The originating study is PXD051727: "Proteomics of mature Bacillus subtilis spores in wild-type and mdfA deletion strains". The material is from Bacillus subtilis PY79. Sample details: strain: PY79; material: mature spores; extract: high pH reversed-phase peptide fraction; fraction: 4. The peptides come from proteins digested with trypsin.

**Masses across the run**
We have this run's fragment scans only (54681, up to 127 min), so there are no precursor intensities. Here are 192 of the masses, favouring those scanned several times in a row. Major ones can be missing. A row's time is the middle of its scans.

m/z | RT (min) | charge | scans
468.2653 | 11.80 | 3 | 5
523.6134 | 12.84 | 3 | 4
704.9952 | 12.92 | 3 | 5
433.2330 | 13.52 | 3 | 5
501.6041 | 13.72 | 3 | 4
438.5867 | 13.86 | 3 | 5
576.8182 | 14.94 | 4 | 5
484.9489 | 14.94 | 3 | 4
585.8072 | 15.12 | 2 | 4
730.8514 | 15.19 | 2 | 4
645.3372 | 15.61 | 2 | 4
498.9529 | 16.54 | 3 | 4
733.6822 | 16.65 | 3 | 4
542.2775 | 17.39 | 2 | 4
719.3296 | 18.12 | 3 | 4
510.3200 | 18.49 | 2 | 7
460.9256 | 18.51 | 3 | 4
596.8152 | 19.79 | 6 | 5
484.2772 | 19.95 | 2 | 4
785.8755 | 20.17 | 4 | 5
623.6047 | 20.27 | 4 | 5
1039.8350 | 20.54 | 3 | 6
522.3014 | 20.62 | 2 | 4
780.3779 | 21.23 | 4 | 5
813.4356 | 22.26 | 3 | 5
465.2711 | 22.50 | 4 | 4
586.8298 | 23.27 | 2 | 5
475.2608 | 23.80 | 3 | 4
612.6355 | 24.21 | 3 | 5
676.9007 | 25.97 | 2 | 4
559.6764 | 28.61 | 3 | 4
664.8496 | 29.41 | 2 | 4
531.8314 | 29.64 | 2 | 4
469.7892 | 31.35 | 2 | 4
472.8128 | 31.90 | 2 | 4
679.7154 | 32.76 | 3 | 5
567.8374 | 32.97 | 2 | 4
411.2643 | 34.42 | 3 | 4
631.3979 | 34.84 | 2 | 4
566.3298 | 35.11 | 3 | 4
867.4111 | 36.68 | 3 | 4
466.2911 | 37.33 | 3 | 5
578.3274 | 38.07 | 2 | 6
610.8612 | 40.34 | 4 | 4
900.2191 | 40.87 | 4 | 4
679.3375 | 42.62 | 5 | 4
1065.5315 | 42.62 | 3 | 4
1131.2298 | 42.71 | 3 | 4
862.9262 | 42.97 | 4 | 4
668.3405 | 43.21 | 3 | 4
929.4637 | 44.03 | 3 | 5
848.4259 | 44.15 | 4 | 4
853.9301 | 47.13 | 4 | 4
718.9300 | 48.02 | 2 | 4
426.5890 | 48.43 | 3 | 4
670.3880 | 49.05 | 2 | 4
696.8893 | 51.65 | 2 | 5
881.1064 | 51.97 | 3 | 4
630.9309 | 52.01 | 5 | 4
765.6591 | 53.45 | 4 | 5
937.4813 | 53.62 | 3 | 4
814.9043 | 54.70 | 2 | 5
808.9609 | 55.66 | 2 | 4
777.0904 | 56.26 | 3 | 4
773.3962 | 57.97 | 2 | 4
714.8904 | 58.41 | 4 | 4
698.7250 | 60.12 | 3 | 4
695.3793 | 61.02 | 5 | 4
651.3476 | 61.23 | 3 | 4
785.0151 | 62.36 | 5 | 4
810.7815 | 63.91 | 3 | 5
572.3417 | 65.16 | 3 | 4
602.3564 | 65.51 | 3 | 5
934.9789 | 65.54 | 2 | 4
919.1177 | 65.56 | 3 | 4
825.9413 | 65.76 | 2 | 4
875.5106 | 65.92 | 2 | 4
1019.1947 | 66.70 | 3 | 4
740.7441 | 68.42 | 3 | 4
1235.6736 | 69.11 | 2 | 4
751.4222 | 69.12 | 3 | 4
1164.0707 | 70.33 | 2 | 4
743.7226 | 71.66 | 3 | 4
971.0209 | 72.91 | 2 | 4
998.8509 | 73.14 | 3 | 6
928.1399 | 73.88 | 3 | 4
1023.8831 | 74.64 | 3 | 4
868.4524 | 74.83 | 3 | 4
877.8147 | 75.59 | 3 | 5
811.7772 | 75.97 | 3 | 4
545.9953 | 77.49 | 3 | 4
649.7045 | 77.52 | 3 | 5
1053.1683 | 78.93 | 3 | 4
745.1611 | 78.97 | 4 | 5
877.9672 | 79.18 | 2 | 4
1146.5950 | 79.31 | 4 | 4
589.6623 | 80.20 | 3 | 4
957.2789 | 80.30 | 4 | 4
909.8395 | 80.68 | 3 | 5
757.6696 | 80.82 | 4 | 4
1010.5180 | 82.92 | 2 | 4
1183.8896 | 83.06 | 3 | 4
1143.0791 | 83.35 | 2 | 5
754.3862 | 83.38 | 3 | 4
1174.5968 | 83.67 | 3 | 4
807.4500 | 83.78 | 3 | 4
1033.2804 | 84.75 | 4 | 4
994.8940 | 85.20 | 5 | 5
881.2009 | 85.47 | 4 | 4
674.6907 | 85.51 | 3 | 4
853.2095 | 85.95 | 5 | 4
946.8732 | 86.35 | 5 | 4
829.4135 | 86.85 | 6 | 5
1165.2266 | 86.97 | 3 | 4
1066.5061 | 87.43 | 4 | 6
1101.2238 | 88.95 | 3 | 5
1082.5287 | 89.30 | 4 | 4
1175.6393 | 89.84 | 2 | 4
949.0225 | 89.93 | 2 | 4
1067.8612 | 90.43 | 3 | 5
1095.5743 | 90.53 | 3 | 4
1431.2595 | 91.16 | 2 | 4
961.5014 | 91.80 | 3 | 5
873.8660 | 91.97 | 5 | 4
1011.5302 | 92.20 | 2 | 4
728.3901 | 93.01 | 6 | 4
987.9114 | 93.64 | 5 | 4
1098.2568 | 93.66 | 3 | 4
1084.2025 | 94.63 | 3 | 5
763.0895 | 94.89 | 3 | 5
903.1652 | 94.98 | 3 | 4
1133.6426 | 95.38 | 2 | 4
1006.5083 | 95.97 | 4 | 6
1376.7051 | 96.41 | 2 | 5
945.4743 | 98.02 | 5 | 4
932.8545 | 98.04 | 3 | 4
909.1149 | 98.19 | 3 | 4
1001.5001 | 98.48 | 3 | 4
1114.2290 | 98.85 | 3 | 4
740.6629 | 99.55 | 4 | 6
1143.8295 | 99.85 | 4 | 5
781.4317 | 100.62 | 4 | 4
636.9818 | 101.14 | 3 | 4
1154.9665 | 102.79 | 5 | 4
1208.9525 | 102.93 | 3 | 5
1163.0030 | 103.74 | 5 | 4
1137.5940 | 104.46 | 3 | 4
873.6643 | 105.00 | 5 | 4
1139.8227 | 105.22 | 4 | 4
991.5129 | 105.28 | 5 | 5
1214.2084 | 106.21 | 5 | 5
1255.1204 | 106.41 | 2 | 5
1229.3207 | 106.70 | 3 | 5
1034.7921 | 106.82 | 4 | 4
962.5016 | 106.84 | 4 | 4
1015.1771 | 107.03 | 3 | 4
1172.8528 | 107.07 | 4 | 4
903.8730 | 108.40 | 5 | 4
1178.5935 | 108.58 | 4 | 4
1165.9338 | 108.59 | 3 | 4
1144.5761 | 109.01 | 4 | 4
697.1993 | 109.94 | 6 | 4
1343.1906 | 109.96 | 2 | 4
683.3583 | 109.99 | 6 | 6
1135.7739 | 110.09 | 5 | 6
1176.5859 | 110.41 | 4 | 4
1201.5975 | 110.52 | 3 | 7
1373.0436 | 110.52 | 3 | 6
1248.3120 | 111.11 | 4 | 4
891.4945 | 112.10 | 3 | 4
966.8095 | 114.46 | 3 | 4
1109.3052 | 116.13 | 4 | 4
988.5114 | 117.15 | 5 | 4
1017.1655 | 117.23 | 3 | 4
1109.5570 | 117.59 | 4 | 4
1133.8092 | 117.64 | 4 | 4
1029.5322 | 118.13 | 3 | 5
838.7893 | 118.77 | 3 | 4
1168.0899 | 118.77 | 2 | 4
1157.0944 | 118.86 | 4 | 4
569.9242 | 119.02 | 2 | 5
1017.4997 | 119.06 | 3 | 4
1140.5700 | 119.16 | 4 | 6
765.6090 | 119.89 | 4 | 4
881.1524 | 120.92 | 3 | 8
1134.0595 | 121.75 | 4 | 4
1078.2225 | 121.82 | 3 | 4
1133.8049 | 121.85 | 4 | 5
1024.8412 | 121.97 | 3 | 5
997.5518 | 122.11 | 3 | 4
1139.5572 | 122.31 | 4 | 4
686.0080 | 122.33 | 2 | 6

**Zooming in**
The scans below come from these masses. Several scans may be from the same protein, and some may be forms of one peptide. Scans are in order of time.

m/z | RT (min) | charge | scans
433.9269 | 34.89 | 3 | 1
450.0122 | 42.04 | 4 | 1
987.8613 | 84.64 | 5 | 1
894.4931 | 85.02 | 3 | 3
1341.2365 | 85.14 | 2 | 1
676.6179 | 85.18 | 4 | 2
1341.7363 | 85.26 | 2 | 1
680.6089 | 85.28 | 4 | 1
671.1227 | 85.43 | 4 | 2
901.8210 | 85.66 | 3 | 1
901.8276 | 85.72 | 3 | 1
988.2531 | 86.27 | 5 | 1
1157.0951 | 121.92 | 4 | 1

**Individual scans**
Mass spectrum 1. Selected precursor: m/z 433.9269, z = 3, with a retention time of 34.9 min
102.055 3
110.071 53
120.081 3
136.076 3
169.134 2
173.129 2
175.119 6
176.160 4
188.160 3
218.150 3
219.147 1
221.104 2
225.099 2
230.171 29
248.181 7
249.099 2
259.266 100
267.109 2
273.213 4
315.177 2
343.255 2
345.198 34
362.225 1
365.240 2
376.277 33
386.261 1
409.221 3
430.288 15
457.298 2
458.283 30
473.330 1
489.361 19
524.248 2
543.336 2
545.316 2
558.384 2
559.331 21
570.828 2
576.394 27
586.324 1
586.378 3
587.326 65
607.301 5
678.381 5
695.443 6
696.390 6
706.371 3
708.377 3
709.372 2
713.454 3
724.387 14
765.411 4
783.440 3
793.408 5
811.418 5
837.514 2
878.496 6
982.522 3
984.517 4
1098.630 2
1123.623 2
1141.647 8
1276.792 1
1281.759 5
Best match: (tmt)-DIEHSLK(tmt)
Probability correct: 99%
Protein: Uncharacterized protein YteA (yteA, P42408)
Fragment assignments:
y1: 376.277
y2: 489.361
y3: 576.394
y4: 713.454
b1: 345.198
b2: 458.283
b3: 587.326
b4: 724.387
b5: 811.418
y3-H2O: 558.384
y4-H2O: 695.443
b4-H2O: 706.371
b5-H2O: 793.408
a2: 430.288
a3: 559.331
a4: 696.390
internal-HS: 225.099
internal-EH-H2O: 249.099
internal-EH: 267.109
Imm-E: 102.055
Imm-H: 110.071
whole tag: 230.171

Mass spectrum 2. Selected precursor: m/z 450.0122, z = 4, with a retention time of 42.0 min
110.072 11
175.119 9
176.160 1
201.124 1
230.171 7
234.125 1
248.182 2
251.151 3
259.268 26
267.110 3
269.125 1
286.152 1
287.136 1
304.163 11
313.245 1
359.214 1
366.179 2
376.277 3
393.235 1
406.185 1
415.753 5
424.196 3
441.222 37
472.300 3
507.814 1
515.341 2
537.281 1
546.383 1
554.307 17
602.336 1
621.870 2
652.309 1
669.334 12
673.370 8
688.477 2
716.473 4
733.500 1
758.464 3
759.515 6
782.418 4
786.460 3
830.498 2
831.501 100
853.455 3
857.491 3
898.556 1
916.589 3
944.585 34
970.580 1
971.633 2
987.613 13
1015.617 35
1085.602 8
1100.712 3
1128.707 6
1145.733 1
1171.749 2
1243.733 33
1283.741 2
Best match: (tmt)-EK(tmt)DIALDLHER
Probability correct: 99%
Protein: Uncharacterized protein YteA (yteA, P42408)
Fragment assignments:
y1: 175.119
y2: 304.163
y3: 441.222
y4: 554.307
y5: 669.334
y6: 782.418
y7: 853.455
b1: 359.214
b2: 716.473
b3: 831.501
b4: 944.585
b5: 1015.617
b6: 1128.707
b7: 1243.733
y2-H2O: 286.152
y2-NH3: 287.136
y3-NH3: 424.196
y4-NH3: 537.281
y5-NH3: 652.309
a2: 688.477
a4: 916.589
a6: 1100.712
internal-LH: 251.151
internal-HE: 267.110
internal-DLH: 366.179
Imm-H: 110.072
whole tag: 230.171

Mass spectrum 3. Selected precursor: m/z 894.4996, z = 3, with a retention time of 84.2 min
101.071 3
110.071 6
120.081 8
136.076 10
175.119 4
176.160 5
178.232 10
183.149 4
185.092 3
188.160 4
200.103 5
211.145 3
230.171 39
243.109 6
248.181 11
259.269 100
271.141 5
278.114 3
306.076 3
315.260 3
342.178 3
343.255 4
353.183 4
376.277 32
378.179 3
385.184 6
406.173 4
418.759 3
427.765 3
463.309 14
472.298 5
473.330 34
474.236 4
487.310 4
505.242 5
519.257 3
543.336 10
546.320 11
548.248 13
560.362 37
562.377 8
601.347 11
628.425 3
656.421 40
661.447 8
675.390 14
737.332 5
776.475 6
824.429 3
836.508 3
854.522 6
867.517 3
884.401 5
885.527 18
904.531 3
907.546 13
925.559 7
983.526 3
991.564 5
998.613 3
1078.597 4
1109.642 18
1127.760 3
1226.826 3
Best match: (tmt)-LEALPTATTLAEYSSQDVVSK(tmt)
Probability correct: 90%
Protein: Uncharacterized protein YteA (yteA, P42408)
Fragment assignments:
y1: 376.277
y2: 463.309
y3: 562.377
y4: 661.447
y5: 776.475
y6: 904.531
y7: 991.564
y8: 1078.597
b1: 343.255
b2: 472.298
b3: 543.336
b4: 656.421
b6: 854.522
b7: 925.559
b6-H2O: 836.508
b7-H2O: 907.546
b9-H2O: 1109.642
a1: 315.260
a4: 628.425
Imm-Q: 101.071
Imm-Y: 136.076
whole tag: 230.171

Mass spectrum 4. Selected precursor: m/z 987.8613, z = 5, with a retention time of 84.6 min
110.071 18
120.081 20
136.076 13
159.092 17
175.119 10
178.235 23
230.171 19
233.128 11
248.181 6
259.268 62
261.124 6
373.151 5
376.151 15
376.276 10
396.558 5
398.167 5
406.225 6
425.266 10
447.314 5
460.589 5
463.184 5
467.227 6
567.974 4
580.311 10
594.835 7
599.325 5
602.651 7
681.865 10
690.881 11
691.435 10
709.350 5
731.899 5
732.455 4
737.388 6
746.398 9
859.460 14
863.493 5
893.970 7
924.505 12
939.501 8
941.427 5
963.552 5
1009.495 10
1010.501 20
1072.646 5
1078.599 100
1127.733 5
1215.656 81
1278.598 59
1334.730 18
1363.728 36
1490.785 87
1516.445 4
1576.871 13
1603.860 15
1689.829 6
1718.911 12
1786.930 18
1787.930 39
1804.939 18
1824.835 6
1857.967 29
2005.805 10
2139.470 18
Best match: (tmt)-FK(tmt)DNDHFQLNSAFPYDSWGELSAYDNHPGDQATELYER
Probability correct: 90%
Protein: Uncharacterized protein YteA (yteA, P42408)
Fragment assignments:
y1: 175.119
y3: 467.227
y4: 580.311
y5: 709.350
y8: 1009.495
y11: 1278.598
b3^2: 425.266
b4: 963.552
b5: 1078.599
b6: 1215.656
b7^2: 681.865
b8: 1490.785
b9: 1603.860
b10^2: 859.460
b11: 1804.939
b6-H2O^2: 599.325
b8-NH3^2: 737.388
b11-H2O: 1786.930
b11-NH3: 1787.930
b11-H2O^2: 893.970
b12-H2O: 1857.967
internal-PY-CO: 233.128
internal-PY: 261.124
internal-WGE: 373.151
internal-PYD: 376.151
internal-PGDQ: 398.167
internal-PYDS: 463.184
Imm-H: 110.071
Imm-F: 120.081
Imm-Y: 136.076
Imm-W: 159.092
whole tag: 230.171

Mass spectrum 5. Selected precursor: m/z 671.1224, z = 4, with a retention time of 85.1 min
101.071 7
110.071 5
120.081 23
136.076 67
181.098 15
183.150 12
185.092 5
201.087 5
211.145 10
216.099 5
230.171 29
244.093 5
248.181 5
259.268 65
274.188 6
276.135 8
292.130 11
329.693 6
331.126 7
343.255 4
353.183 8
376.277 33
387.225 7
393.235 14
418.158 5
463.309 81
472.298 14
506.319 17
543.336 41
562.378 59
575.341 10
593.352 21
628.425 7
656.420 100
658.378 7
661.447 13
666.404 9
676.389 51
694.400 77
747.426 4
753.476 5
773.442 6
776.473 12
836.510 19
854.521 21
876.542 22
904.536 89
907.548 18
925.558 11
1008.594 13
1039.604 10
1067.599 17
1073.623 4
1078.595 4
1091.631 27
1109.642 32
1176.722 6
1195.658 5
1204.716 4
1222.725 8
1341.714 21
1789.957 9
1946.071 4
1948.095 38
Same neutral mass as scan 3, at another charge. Shared peaks include that scan's b7, y1, y2, y3, y4, y5, y6 and y8.
Best match: (tmt)-LEALPTATTLAEYSSQDVVSK(tmt)
Probability correct: 99%
Protein: Uncharacterized protein YteA (yteA, P42408)
Fragment assignments:
y1: 376.277
y2: 463.309
y3: 562.378
y4: 661.447
y5: 776.473
y6: 904.536
y8: 1078.595
b1: 343.255
b2: 472.298
b3: 543.336
b4: 656.420
b5: 753.476
b6: 854.521
b7: 925.558
b6-H2O: 836.510
b7-H2O: 907.548
b8-H2O: 1008.594
b9-H2O: 1109.642
b10-H2O: 1222.725
a4: 628.425
internal-LP-CO: 183.150
internal-EA: 201.087
internal-LP: 211.145
internal-SQ: 216.099
internal-QD: 244.093
internal-SQD: 331.126
internal-ATTL: 387.225
internal-SSQD: 418.158
Imm-Q: 101.071
Imm-Y: 136.076
whole tag: 230.171

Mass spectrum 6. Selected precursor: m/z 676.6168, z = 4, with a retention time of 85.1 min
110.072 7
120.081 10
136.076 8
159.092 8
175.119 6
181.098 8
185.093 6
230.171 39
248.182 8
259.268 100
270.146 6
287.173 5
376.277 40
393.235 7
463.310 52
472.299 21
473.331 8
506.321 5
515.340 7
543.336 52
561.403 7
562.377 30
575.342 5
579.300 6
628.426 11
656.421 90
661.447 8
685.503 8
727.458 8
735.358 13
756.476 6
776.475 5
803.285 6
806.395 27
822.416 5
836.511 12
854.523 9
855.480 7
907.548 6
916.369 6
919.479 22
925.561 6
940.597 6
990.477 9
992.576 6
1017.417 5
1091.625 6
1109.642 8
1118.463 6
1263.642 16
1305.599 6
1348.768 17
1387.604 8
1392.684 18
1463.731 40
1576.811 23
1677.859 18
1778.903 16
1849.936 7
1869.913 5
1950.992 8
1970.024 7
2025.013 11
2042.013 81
Relative to scan 3, this peptide measures about 21.96 Da heavier. The peaks in common include scan 3's b3, b4, b6, b7, y1, y2, y3 and y4.
Best match: (tmt)-LEALPTATTLAEYSSQDVVSK(tmt) + a sodium ion in place of a proton (+21.982 Da) (site open)
Probability correct: 90%
Protein: Uncharacterized protein YteA (yteA, P42408)
Fragment assignments:
y1: 376.277
y2: 463.310
y3: 562.377
y4: 661.447
y9: 1263.642
y10: 1392.684
y11: 1463.731
y12: 1576.811
y13: 1677.859
y14: 1778.903
y15: 1849.936
y16: 1950.992
b2: 472.299
b3: 543.336
b4: 656.421
b6: 854.523
b7: 925.561
b6-H2O: 836.511
b7-H2O: 907.548
b9-H2O: 1109.642
b17-H2O: 2025.013
a3: 515.340
a4: 628.426
internal-PTA: 270.146
Imm-Y: 136.076
whole tag: 230.171

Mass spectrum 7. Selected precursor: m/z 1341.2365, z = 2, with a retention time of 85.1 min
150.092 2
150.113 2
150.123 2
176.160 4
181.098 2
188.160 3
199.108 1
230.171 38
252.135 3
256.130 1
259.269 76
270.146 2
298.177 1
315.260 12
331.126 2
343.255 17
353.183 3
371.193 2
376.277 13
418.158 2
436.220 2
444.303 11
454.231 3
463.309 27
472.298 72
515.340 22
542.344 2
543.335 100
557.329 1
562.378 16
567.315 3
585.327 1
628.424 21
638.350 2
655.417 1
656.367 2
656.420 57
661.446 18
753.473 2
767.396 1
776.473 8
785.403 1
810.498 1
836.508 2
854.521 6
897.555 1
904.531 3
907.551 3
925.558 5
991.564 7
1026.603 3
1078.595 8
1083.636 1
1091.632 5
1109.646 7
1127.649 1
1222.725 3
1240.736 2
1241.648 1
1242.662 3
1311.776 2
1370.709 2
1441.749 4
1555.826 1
Same neutral mass as scan 5, at another charge and at about the same time. The peaks in common include that scan's b7, y1, y2, y3, y4, y5, y6 and y8.
Best match: (tmt)-LEALPTATTLAEYSSQDVVSK(tmt)
Probability correct: 99%
Protein: Uncharacterized protein YteA (yteA, P42408)
Fragment assignments:
y1: 376.277
y2: 463.309
y3: 562.378
y4: 661.446
y5: 776.473
y6: 904.531
y7: 991.564
y8: 1078.595
y10: 1370.709
y11: 1441.749
b1: 343.255
b2: 472.298
b3: 543.335
b4: 656.420
b5: 753.473
b6: 854.521
b7: 925.558
b8: 1026.603
b9: 1127.649
b10: 1240.736
b11: 1311.776
b6-H2O: 836.508
b7-H2O: 907.551
b9-H2O: 1109.646
b10-H2O: 1222.725
a1: 315.260
a2: 444.303
a3: 515.340
a4: 628.424
internal-PT-H2O: 181.098
internal-PT: 199.108
internal-PTA-H2O: 252.135
internal-PTA: 270.146
internal-SQD: 331.126
internal-PTAT: 371.193
internal-SSQD: 418.158
internal-PTATTL: 585.327
whole tag: 230.171

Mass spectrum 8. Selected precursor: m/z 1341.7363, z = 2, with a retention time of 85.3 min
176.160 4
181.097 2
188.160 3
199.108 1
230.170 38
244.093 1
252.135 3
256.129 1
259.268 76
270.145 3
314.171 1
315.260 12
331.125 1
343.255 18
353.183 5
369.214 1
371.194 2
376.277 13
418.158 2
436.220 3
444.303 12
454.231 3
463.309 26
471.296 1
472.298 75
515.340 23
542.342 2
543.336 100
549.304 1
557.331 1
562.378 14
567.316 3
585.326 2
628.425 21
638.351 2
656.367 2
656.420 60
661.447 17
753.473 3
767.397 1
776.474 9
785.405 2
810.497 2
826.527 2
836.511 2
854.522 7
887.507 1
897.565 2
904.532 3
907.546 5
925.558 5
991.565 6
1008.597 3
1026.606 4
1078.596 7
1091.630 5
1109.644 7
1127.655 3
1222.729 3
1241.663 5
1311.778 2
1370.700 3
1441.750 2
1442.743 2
Best match: (tmt)-LEALPTATTLAEYSSQDVVSK(tmt) with an M+1 precursor
Probability correct: 99%
Protein: Uncharacterized protein YteA (yteA, P42408)
Fragment assignments:
y1: 376.277
y2: 463.309
y3: 562.378
y4: 661.447
y5: 776.474
y6: 904.532
y7: 991.565
y8: 1078.596
y9: 1241.663
y10: 1370.700
y11: 1441.750
b1: 343.255
b2: 472.298
b3: 543.336
b4: 656.420
b5: 753.473
b6: 854.522
b7: 925.558
b8: 1026.606
b9: 1127.655
b11: 1311.778
y6-NH3: 887.507
b6-H2O: 836.511
b7-H2O: 907.546
b8-H2O: 1008.597
b9-H2O: 1109.644
b10-H2O: 1222.729
a1: 315.260
a2: 444.303
a3: 515.340
a4: 628.425
a6: 826.527
a7: 897.565
internal-PT-H2O: 181.097
internal-PT: 199.108
internal-QD: 244.093
internal-PTA-H2O: 252.135
internal-PTA: 270.145
internal-EAL: 314.171
internal-SQD: 331.125
internal-PTAT: 371.194
internal-SSQD: 418.158
internal-PTATTL: 585.326
whole tag: 230.170
y11 isotope: 1442.743

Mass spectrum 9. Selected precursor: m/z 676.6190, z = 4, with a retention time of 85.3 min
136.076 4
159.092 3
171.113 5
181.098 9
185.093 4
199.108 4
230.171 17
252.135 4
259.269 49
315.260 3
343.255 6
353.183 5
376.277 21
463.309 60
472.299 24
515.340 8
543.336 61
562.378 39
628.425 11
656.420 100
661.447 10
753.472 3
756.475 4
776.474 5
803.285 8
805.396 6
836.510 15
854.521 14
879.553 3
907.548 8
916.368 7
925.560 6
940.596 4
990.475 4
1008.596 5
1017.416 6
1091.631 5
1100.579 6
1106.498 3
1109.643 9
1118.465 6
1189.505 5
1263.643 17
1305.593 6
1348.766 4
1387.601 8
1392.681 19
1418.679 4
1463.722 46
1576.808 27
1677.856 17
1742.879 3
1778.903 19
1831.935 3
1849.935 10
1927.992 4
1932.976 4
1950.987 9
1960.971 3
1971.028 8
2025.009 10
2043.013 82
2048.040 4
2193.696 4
Same neutral mass and time as scan 6, whose y9, y10, y11, y12, y13, y14, y15 and y16 are here too. So it is probably the same peptide, though this scan can't settle it alone.
Best match: no confident match

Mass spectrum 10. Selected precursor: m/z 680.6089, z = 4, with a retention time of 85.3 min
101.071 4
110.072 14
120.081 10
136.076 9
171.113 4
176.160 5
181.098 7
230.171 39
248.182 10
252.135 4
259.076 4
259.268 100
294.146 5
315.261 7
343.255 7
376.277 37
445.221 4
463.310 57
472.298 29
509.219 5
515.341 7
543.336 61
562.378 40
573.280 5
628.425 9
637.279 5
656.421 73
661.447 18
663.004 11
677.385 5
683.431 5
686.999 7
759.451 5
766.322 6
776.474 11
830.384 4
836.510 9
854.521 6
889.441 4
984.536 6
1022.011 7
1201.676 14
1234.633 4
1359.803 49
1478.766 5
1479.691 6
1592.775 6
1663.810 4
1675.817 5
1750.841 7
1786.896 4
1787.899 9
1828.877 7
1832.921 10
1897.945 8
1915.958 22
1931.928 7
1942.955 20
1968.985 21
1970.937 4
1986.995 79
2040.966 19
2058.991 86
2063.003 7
Against scan 3, the neutral mass is about 37.93 Da heavier. Recurring here: that scan's b3, b4, b6, y1, y2, y3, y4 and y5.
Best match: (tmt)-LEALPTATTLAEYSSQDVVSK(tmt) with a calcium ion in place of two protons (+37.947 Da); the site is not settled
Probability correct: 90%
Protein: Uncharacterized protein YteA (yteA, P42408)
Fragment assignments:
y1: 376.277
y2: 463.310
y3: 562.378
y4: 661.447
y5: 776.474
y11: 1479.691
y12: 1592.775
b1: 343.255
b2: 472.298
b3: 543.336
b4: 656.421
b6: 854.521
b12: 1478.766
b17: 2058.991
y5-NH3: 759.451
y13-H2O: 1675.817
b6-H2O: 836.510
b17-H2O: 2040.966
a1: 315.261
a3: 515.341
a4: 628.425
Imm-Q: 101.071
Imm-Y: 136.076
whole tag: 230.171

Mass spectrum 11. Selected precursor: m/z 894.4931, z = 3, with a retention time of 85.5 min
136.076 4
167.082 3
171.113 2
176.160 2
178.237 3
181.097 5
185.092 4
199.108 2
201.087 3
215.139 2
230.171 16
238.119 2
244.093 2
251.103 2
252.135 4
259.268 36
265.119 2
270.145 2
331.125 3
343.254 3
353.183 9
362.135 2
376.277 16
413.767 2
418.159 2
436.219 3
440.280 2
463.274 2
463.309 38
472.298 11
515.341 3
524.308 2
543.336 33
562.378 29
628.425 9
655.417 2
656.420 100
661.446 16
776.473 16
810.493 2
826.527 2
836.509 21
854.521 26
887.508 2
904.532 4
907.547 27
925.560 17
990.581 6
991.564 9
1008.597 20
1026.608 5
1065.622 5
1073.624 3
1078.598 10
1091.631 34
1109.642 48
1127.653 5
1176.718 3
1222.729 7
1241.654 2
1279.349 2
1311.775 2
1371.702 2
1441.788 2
Same neutral mass as scan 7, at another charge and at about the same time. Shared peaks include scan 7's y1, y2, y3, y4, y5, y6, y7 and y8.
Best match: (tmt)-LEALPTATTLAEYSSQDVVSK(tmt)
Probability correct: 99%
Protein: Uncharacterized protein YteA (yteA, P42408)
Fragment assignments:
y1: 376.277
y2: 463.309
y3: 562.378
y4: 661.446
y5: 776.473
y6: 904.532
y7: 991.564
y8: 1078.598
y9: 1241.654
b1: 343.254
b2: 472.298
b3: 543.336
b4: 656.420
b6: 854.521
b7: 925.560
b8: 1026.608
b9: 1127.653
b11: 1311.775
y6-NH3: 887.508
b6-H2O: 836.509
b7-H2O: 907.547
b8-H2O: 1008.597
b9-H2O: 1109.642
b10-H2O: 1222.729
a3: 515.341
a4: 628.425
a6: 826.527
internal-PT-CO: 171.113
internal-PT-H2O: 181.097
internal-PT: 199.108
internal-EA: 201.087
internal-TL: 215.139
internal-QD: 244.093
internal-YS: 251.103
internal-PTA-H2O: 252.135
internal-PTA: 270.145
internal-SQD: 331.125
internal-SSQD: 418.159
Imm-Y: 136.076
whole tag: 230.171

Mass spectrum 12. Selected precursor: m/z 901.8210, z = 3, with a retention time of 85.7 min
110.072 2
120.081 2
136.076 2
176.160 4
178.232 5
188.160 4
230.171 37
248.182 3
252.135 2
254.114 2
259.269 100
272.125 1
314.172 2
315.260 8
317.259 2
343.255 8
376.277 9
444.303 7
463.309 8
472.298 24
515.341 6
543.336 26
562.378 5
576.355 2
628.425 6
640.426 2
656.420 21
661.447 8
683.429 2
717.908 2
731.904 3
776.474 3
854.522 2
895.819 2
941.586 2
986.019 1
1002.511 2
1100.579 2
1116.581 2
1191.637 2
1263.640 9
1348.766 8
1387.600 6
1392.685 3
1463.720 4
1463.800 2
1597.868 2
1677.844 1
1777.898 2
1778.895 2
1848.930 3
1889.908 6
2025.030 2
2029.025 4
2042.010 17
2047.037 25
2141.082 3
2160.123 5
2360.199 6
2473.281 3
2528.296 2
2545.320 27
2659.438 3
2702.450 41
Best match: unassigned

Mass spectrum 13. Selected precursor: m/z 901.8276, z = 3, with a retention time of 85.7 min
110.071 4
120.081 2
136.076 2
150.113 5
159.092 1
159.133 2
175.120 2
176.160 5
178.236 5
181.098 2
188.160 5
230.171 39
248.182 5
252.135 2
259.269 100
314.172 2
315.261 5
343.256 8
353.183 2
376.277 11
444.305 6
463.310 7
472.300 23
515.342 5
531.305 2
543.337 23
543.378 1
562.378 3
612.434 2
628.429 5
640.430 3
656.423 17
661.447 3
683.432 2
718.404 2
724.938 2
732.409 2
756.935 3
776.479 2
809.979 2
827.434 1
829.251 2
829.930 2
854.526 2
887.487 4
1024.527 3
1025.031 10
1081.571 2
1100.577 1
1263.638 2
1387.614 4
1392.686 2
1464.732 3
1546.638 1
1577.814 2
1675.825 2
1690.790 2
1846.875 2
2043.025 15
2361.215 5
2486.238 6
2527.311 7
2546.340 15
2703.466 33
The same neutral mass as scan 6, in a different charge state. Recurring here: scan 6's b4, b6, y1, y2, y3, y4, y9 and y10.
Best match: (tmt)-LEALPTATTLAEYSSQDVVSK(tmt) with a sodium ion in place of a proton (+21.982 Da) (unlocalised)
Probability correct: 90%
Protein: Uncharacterized protein YteA (yteA, P42408)
Fragment assignments:
y1: 376.277
y2: 463.310
y3: 562.378
y4: 661.447
y8: 1100.577
y9: 1263.638
y10: 1392.686
y17^2: 1024.527
y20: 2361.215
b1: 343.256
b2: 472.300
b3: 543.337
b4: 656.423
b6: 854.526
b17: 2043.025
a1: 315.261
a2: 444.305
a3: 515.342
a4: 628.429
precursor: 2703.466
internal-EAL: 314.172
Imm-Y: 136.076
whole tag: 230.171

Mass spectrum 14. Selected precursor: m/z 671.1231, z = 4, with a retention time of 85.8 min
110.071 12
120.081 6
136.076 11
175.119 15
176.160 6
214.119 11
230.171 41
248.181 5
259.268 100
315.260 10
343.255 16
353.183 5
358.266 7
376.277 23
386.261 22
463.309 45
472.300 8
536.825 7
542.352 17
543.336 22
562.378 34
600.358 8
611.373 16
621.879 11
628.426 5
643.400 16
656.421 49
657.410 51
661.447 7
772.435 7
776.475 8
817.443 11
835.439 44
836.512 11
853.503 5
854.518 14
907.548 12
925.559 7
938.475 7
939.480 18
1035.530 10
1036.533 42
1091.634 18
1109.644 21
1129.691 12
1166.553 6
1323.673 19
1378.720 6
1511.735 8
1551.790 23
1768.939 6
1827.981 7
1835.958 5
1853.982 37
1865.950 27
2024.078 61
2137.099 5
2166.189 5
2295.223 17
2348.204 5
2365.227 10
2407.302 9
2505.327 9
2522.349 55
The same precursor as scan 5. Shared peaks include scan 5's b4, b6, b7, y1, y2, y3, y4 and y5.
Best match: (tmt)-LEALPTATTLAEYSSQDVVSK(tmt)
Probability correct: 99%
Protein: Uncharacterized protein YteA (yteA, P42408)
Fragment assignments:
y1: 376.277
y2: 463.309
y3: 562.378
y4: 661.447
y5: 776.475
b1: 343.255
b2: 472.300
b3: 543.336
b4: 656.421
b6: 854.518
b7: 925.559
y1-H2O: 358.266
b6-H2O: 836.512
b7-H2O: 907.548
b9-H2O: 1109.644
a1: 315.260
a4: 628.426
Imm-Y: 136.076
whole tag: 230.171

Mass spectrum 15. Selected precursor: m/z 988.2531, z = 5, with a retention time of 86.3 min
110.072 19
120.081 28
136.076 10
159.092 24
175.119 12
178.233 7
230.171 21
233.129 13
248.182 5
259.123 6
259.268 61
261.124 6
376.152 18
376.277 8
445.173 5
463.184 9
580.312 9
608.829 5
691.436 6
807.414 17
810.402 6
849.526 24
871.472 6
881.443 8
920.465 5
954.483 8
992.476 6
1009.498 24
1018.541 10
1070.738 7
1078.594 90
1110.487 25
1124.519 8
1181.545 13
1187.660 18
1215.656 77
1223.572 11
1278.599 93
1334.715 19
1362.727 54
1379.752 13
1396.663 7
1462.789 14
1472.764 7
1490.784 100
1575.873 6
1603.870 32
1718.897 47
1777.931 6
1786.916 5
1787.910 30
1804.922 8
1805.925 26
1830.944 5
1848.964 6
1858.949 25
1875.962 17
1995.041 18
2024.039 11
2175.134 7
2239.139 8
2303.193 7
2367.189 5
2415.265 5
Relative to scan 4, this peptide measures about 1.96 Da heavier. The peaks in common include scan 4's b5, b6, b8, b9, y1, y4, y8 and y11.
Best match: (tmt)-FK(tmt)DNDHFQLN(deam)SAFPYDSWGELSAYDN(deam)HPGDQATELYER
Probability correct: 55%
Close rivals: (tmt)-FK(tmt)DNDHFQLN(deam)SAFPYDSWGELSAYDNHPGDQATELYER with an M+1 precursor 30%
Either deamidation, or the instrument picked a heavier isotope.
Protein: Uncharacterized protein YteA (yteA, P42408)
Fragment assignments (best match):
y1: 175.119
y4: 580.312
y6: 810.402
y7: 881.443
y8: 1009.498
y9: 1124.519
y10: 1181.545
y11: 1278.599
b3: 849.526
b5: 1078.594
b6: 1215.656
b7: 1362.727
b8: 1490.784
b9: 1603.870
b10: 1718.897
b11: 1805.925
b13: 2024.039
y8-NH3: 992.476
b8-H2O: 1472.764
b11-H2O: 1787.910
b12-H2O: 1858.949
a6: 1187.660
a8: 1462.789
a9: 1575.873
a11: 1777.931
internal-PY-CO: 233.129
internal-PY: 261.124
internal-PYD: 376.152
internal-PYDS: 463.184
Imm-H: 110.072
Imm-F: 120.081
Imm-Y: 136.076
Imm-W: 159.092
whole tag: 230.171

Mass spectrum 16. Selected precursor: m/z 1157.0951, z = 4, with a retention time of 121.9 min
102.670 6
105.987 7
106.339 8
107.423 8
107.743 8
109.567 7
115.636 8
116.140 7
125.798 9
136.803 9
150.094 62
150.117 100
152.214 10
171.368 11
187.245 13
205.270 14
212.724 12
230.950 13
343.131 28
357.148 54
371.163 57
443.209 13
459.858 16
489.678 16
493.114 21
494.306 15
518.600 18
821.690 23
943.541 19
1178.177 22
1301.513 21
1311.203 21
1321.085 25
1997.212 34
Best match: unidentified

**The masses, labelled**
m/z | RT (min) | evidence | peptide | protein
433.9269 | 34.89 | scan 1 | (tmt)-DIEHSLK(tmt) | yteA
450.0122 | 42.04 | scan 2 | (tmt)-EK(tmt)DIALDLHER | yteA
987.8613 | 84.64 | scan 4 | (tmt)-FK(tmt)DNDHFQLNSAFPYDSWGELSAYDNHPGDQATELYER | yteA
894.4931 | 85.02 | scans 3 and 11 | (tmt)-LEALPTATTLAEYSSQDVVSK(tmt) | yteA
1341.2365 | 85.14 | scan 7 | (tmt)-LEALPTATTLAEYSSQDVVSK(tmt) | yteA
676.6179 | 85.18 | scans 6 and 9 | (tmt)-LEALPTATTLAEYSSQDVVSK(tmt), carrying a sodium ion in place of a proton (+21.982 Da) at an undetermined site | yteA
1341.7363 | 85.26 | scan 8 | (tmt)-LEALPTATTLAEYSSQDVVSK(tmt) with an M+1 precursor | yteA
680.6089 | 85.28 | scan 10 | (tmt)-LEALPTATTLAEYSSQDVVSK(tmt) with a calcium ion in place of two protons (+37.947 Da) (unlocalised) | yteA
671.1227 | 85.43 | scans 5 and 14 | (tmt)-LEALPTATTLAEYSSQDVVSK(tmt) | yteA
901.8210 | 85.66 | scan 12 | unlabelled | -
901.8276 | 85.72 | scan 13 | (tmt)-LEALPTATTLAEYSSQDVVSK(tmt) with a sodium ion in place of a proton (+21.982 Da); the site is not settled | yteA
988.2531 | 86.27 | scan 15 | (tmt)-FK(tmt)DNDHFQLN(deam)SAFPYDSWGELSAYDN(deam)HPGDQATELYER (uncertain) | yteA
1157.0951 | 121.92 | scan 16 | unlabelled | -

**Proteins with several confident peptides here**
- Scans 1, 2, 3, 4, 5, 6, 7, 8, 10, 11, 13, 14 and 15: 4 peptides of Uncharacterized protein YteA (yteA, P42408). These scans cover residues 25-73, 78-84 and 106-126 of its 239 residues.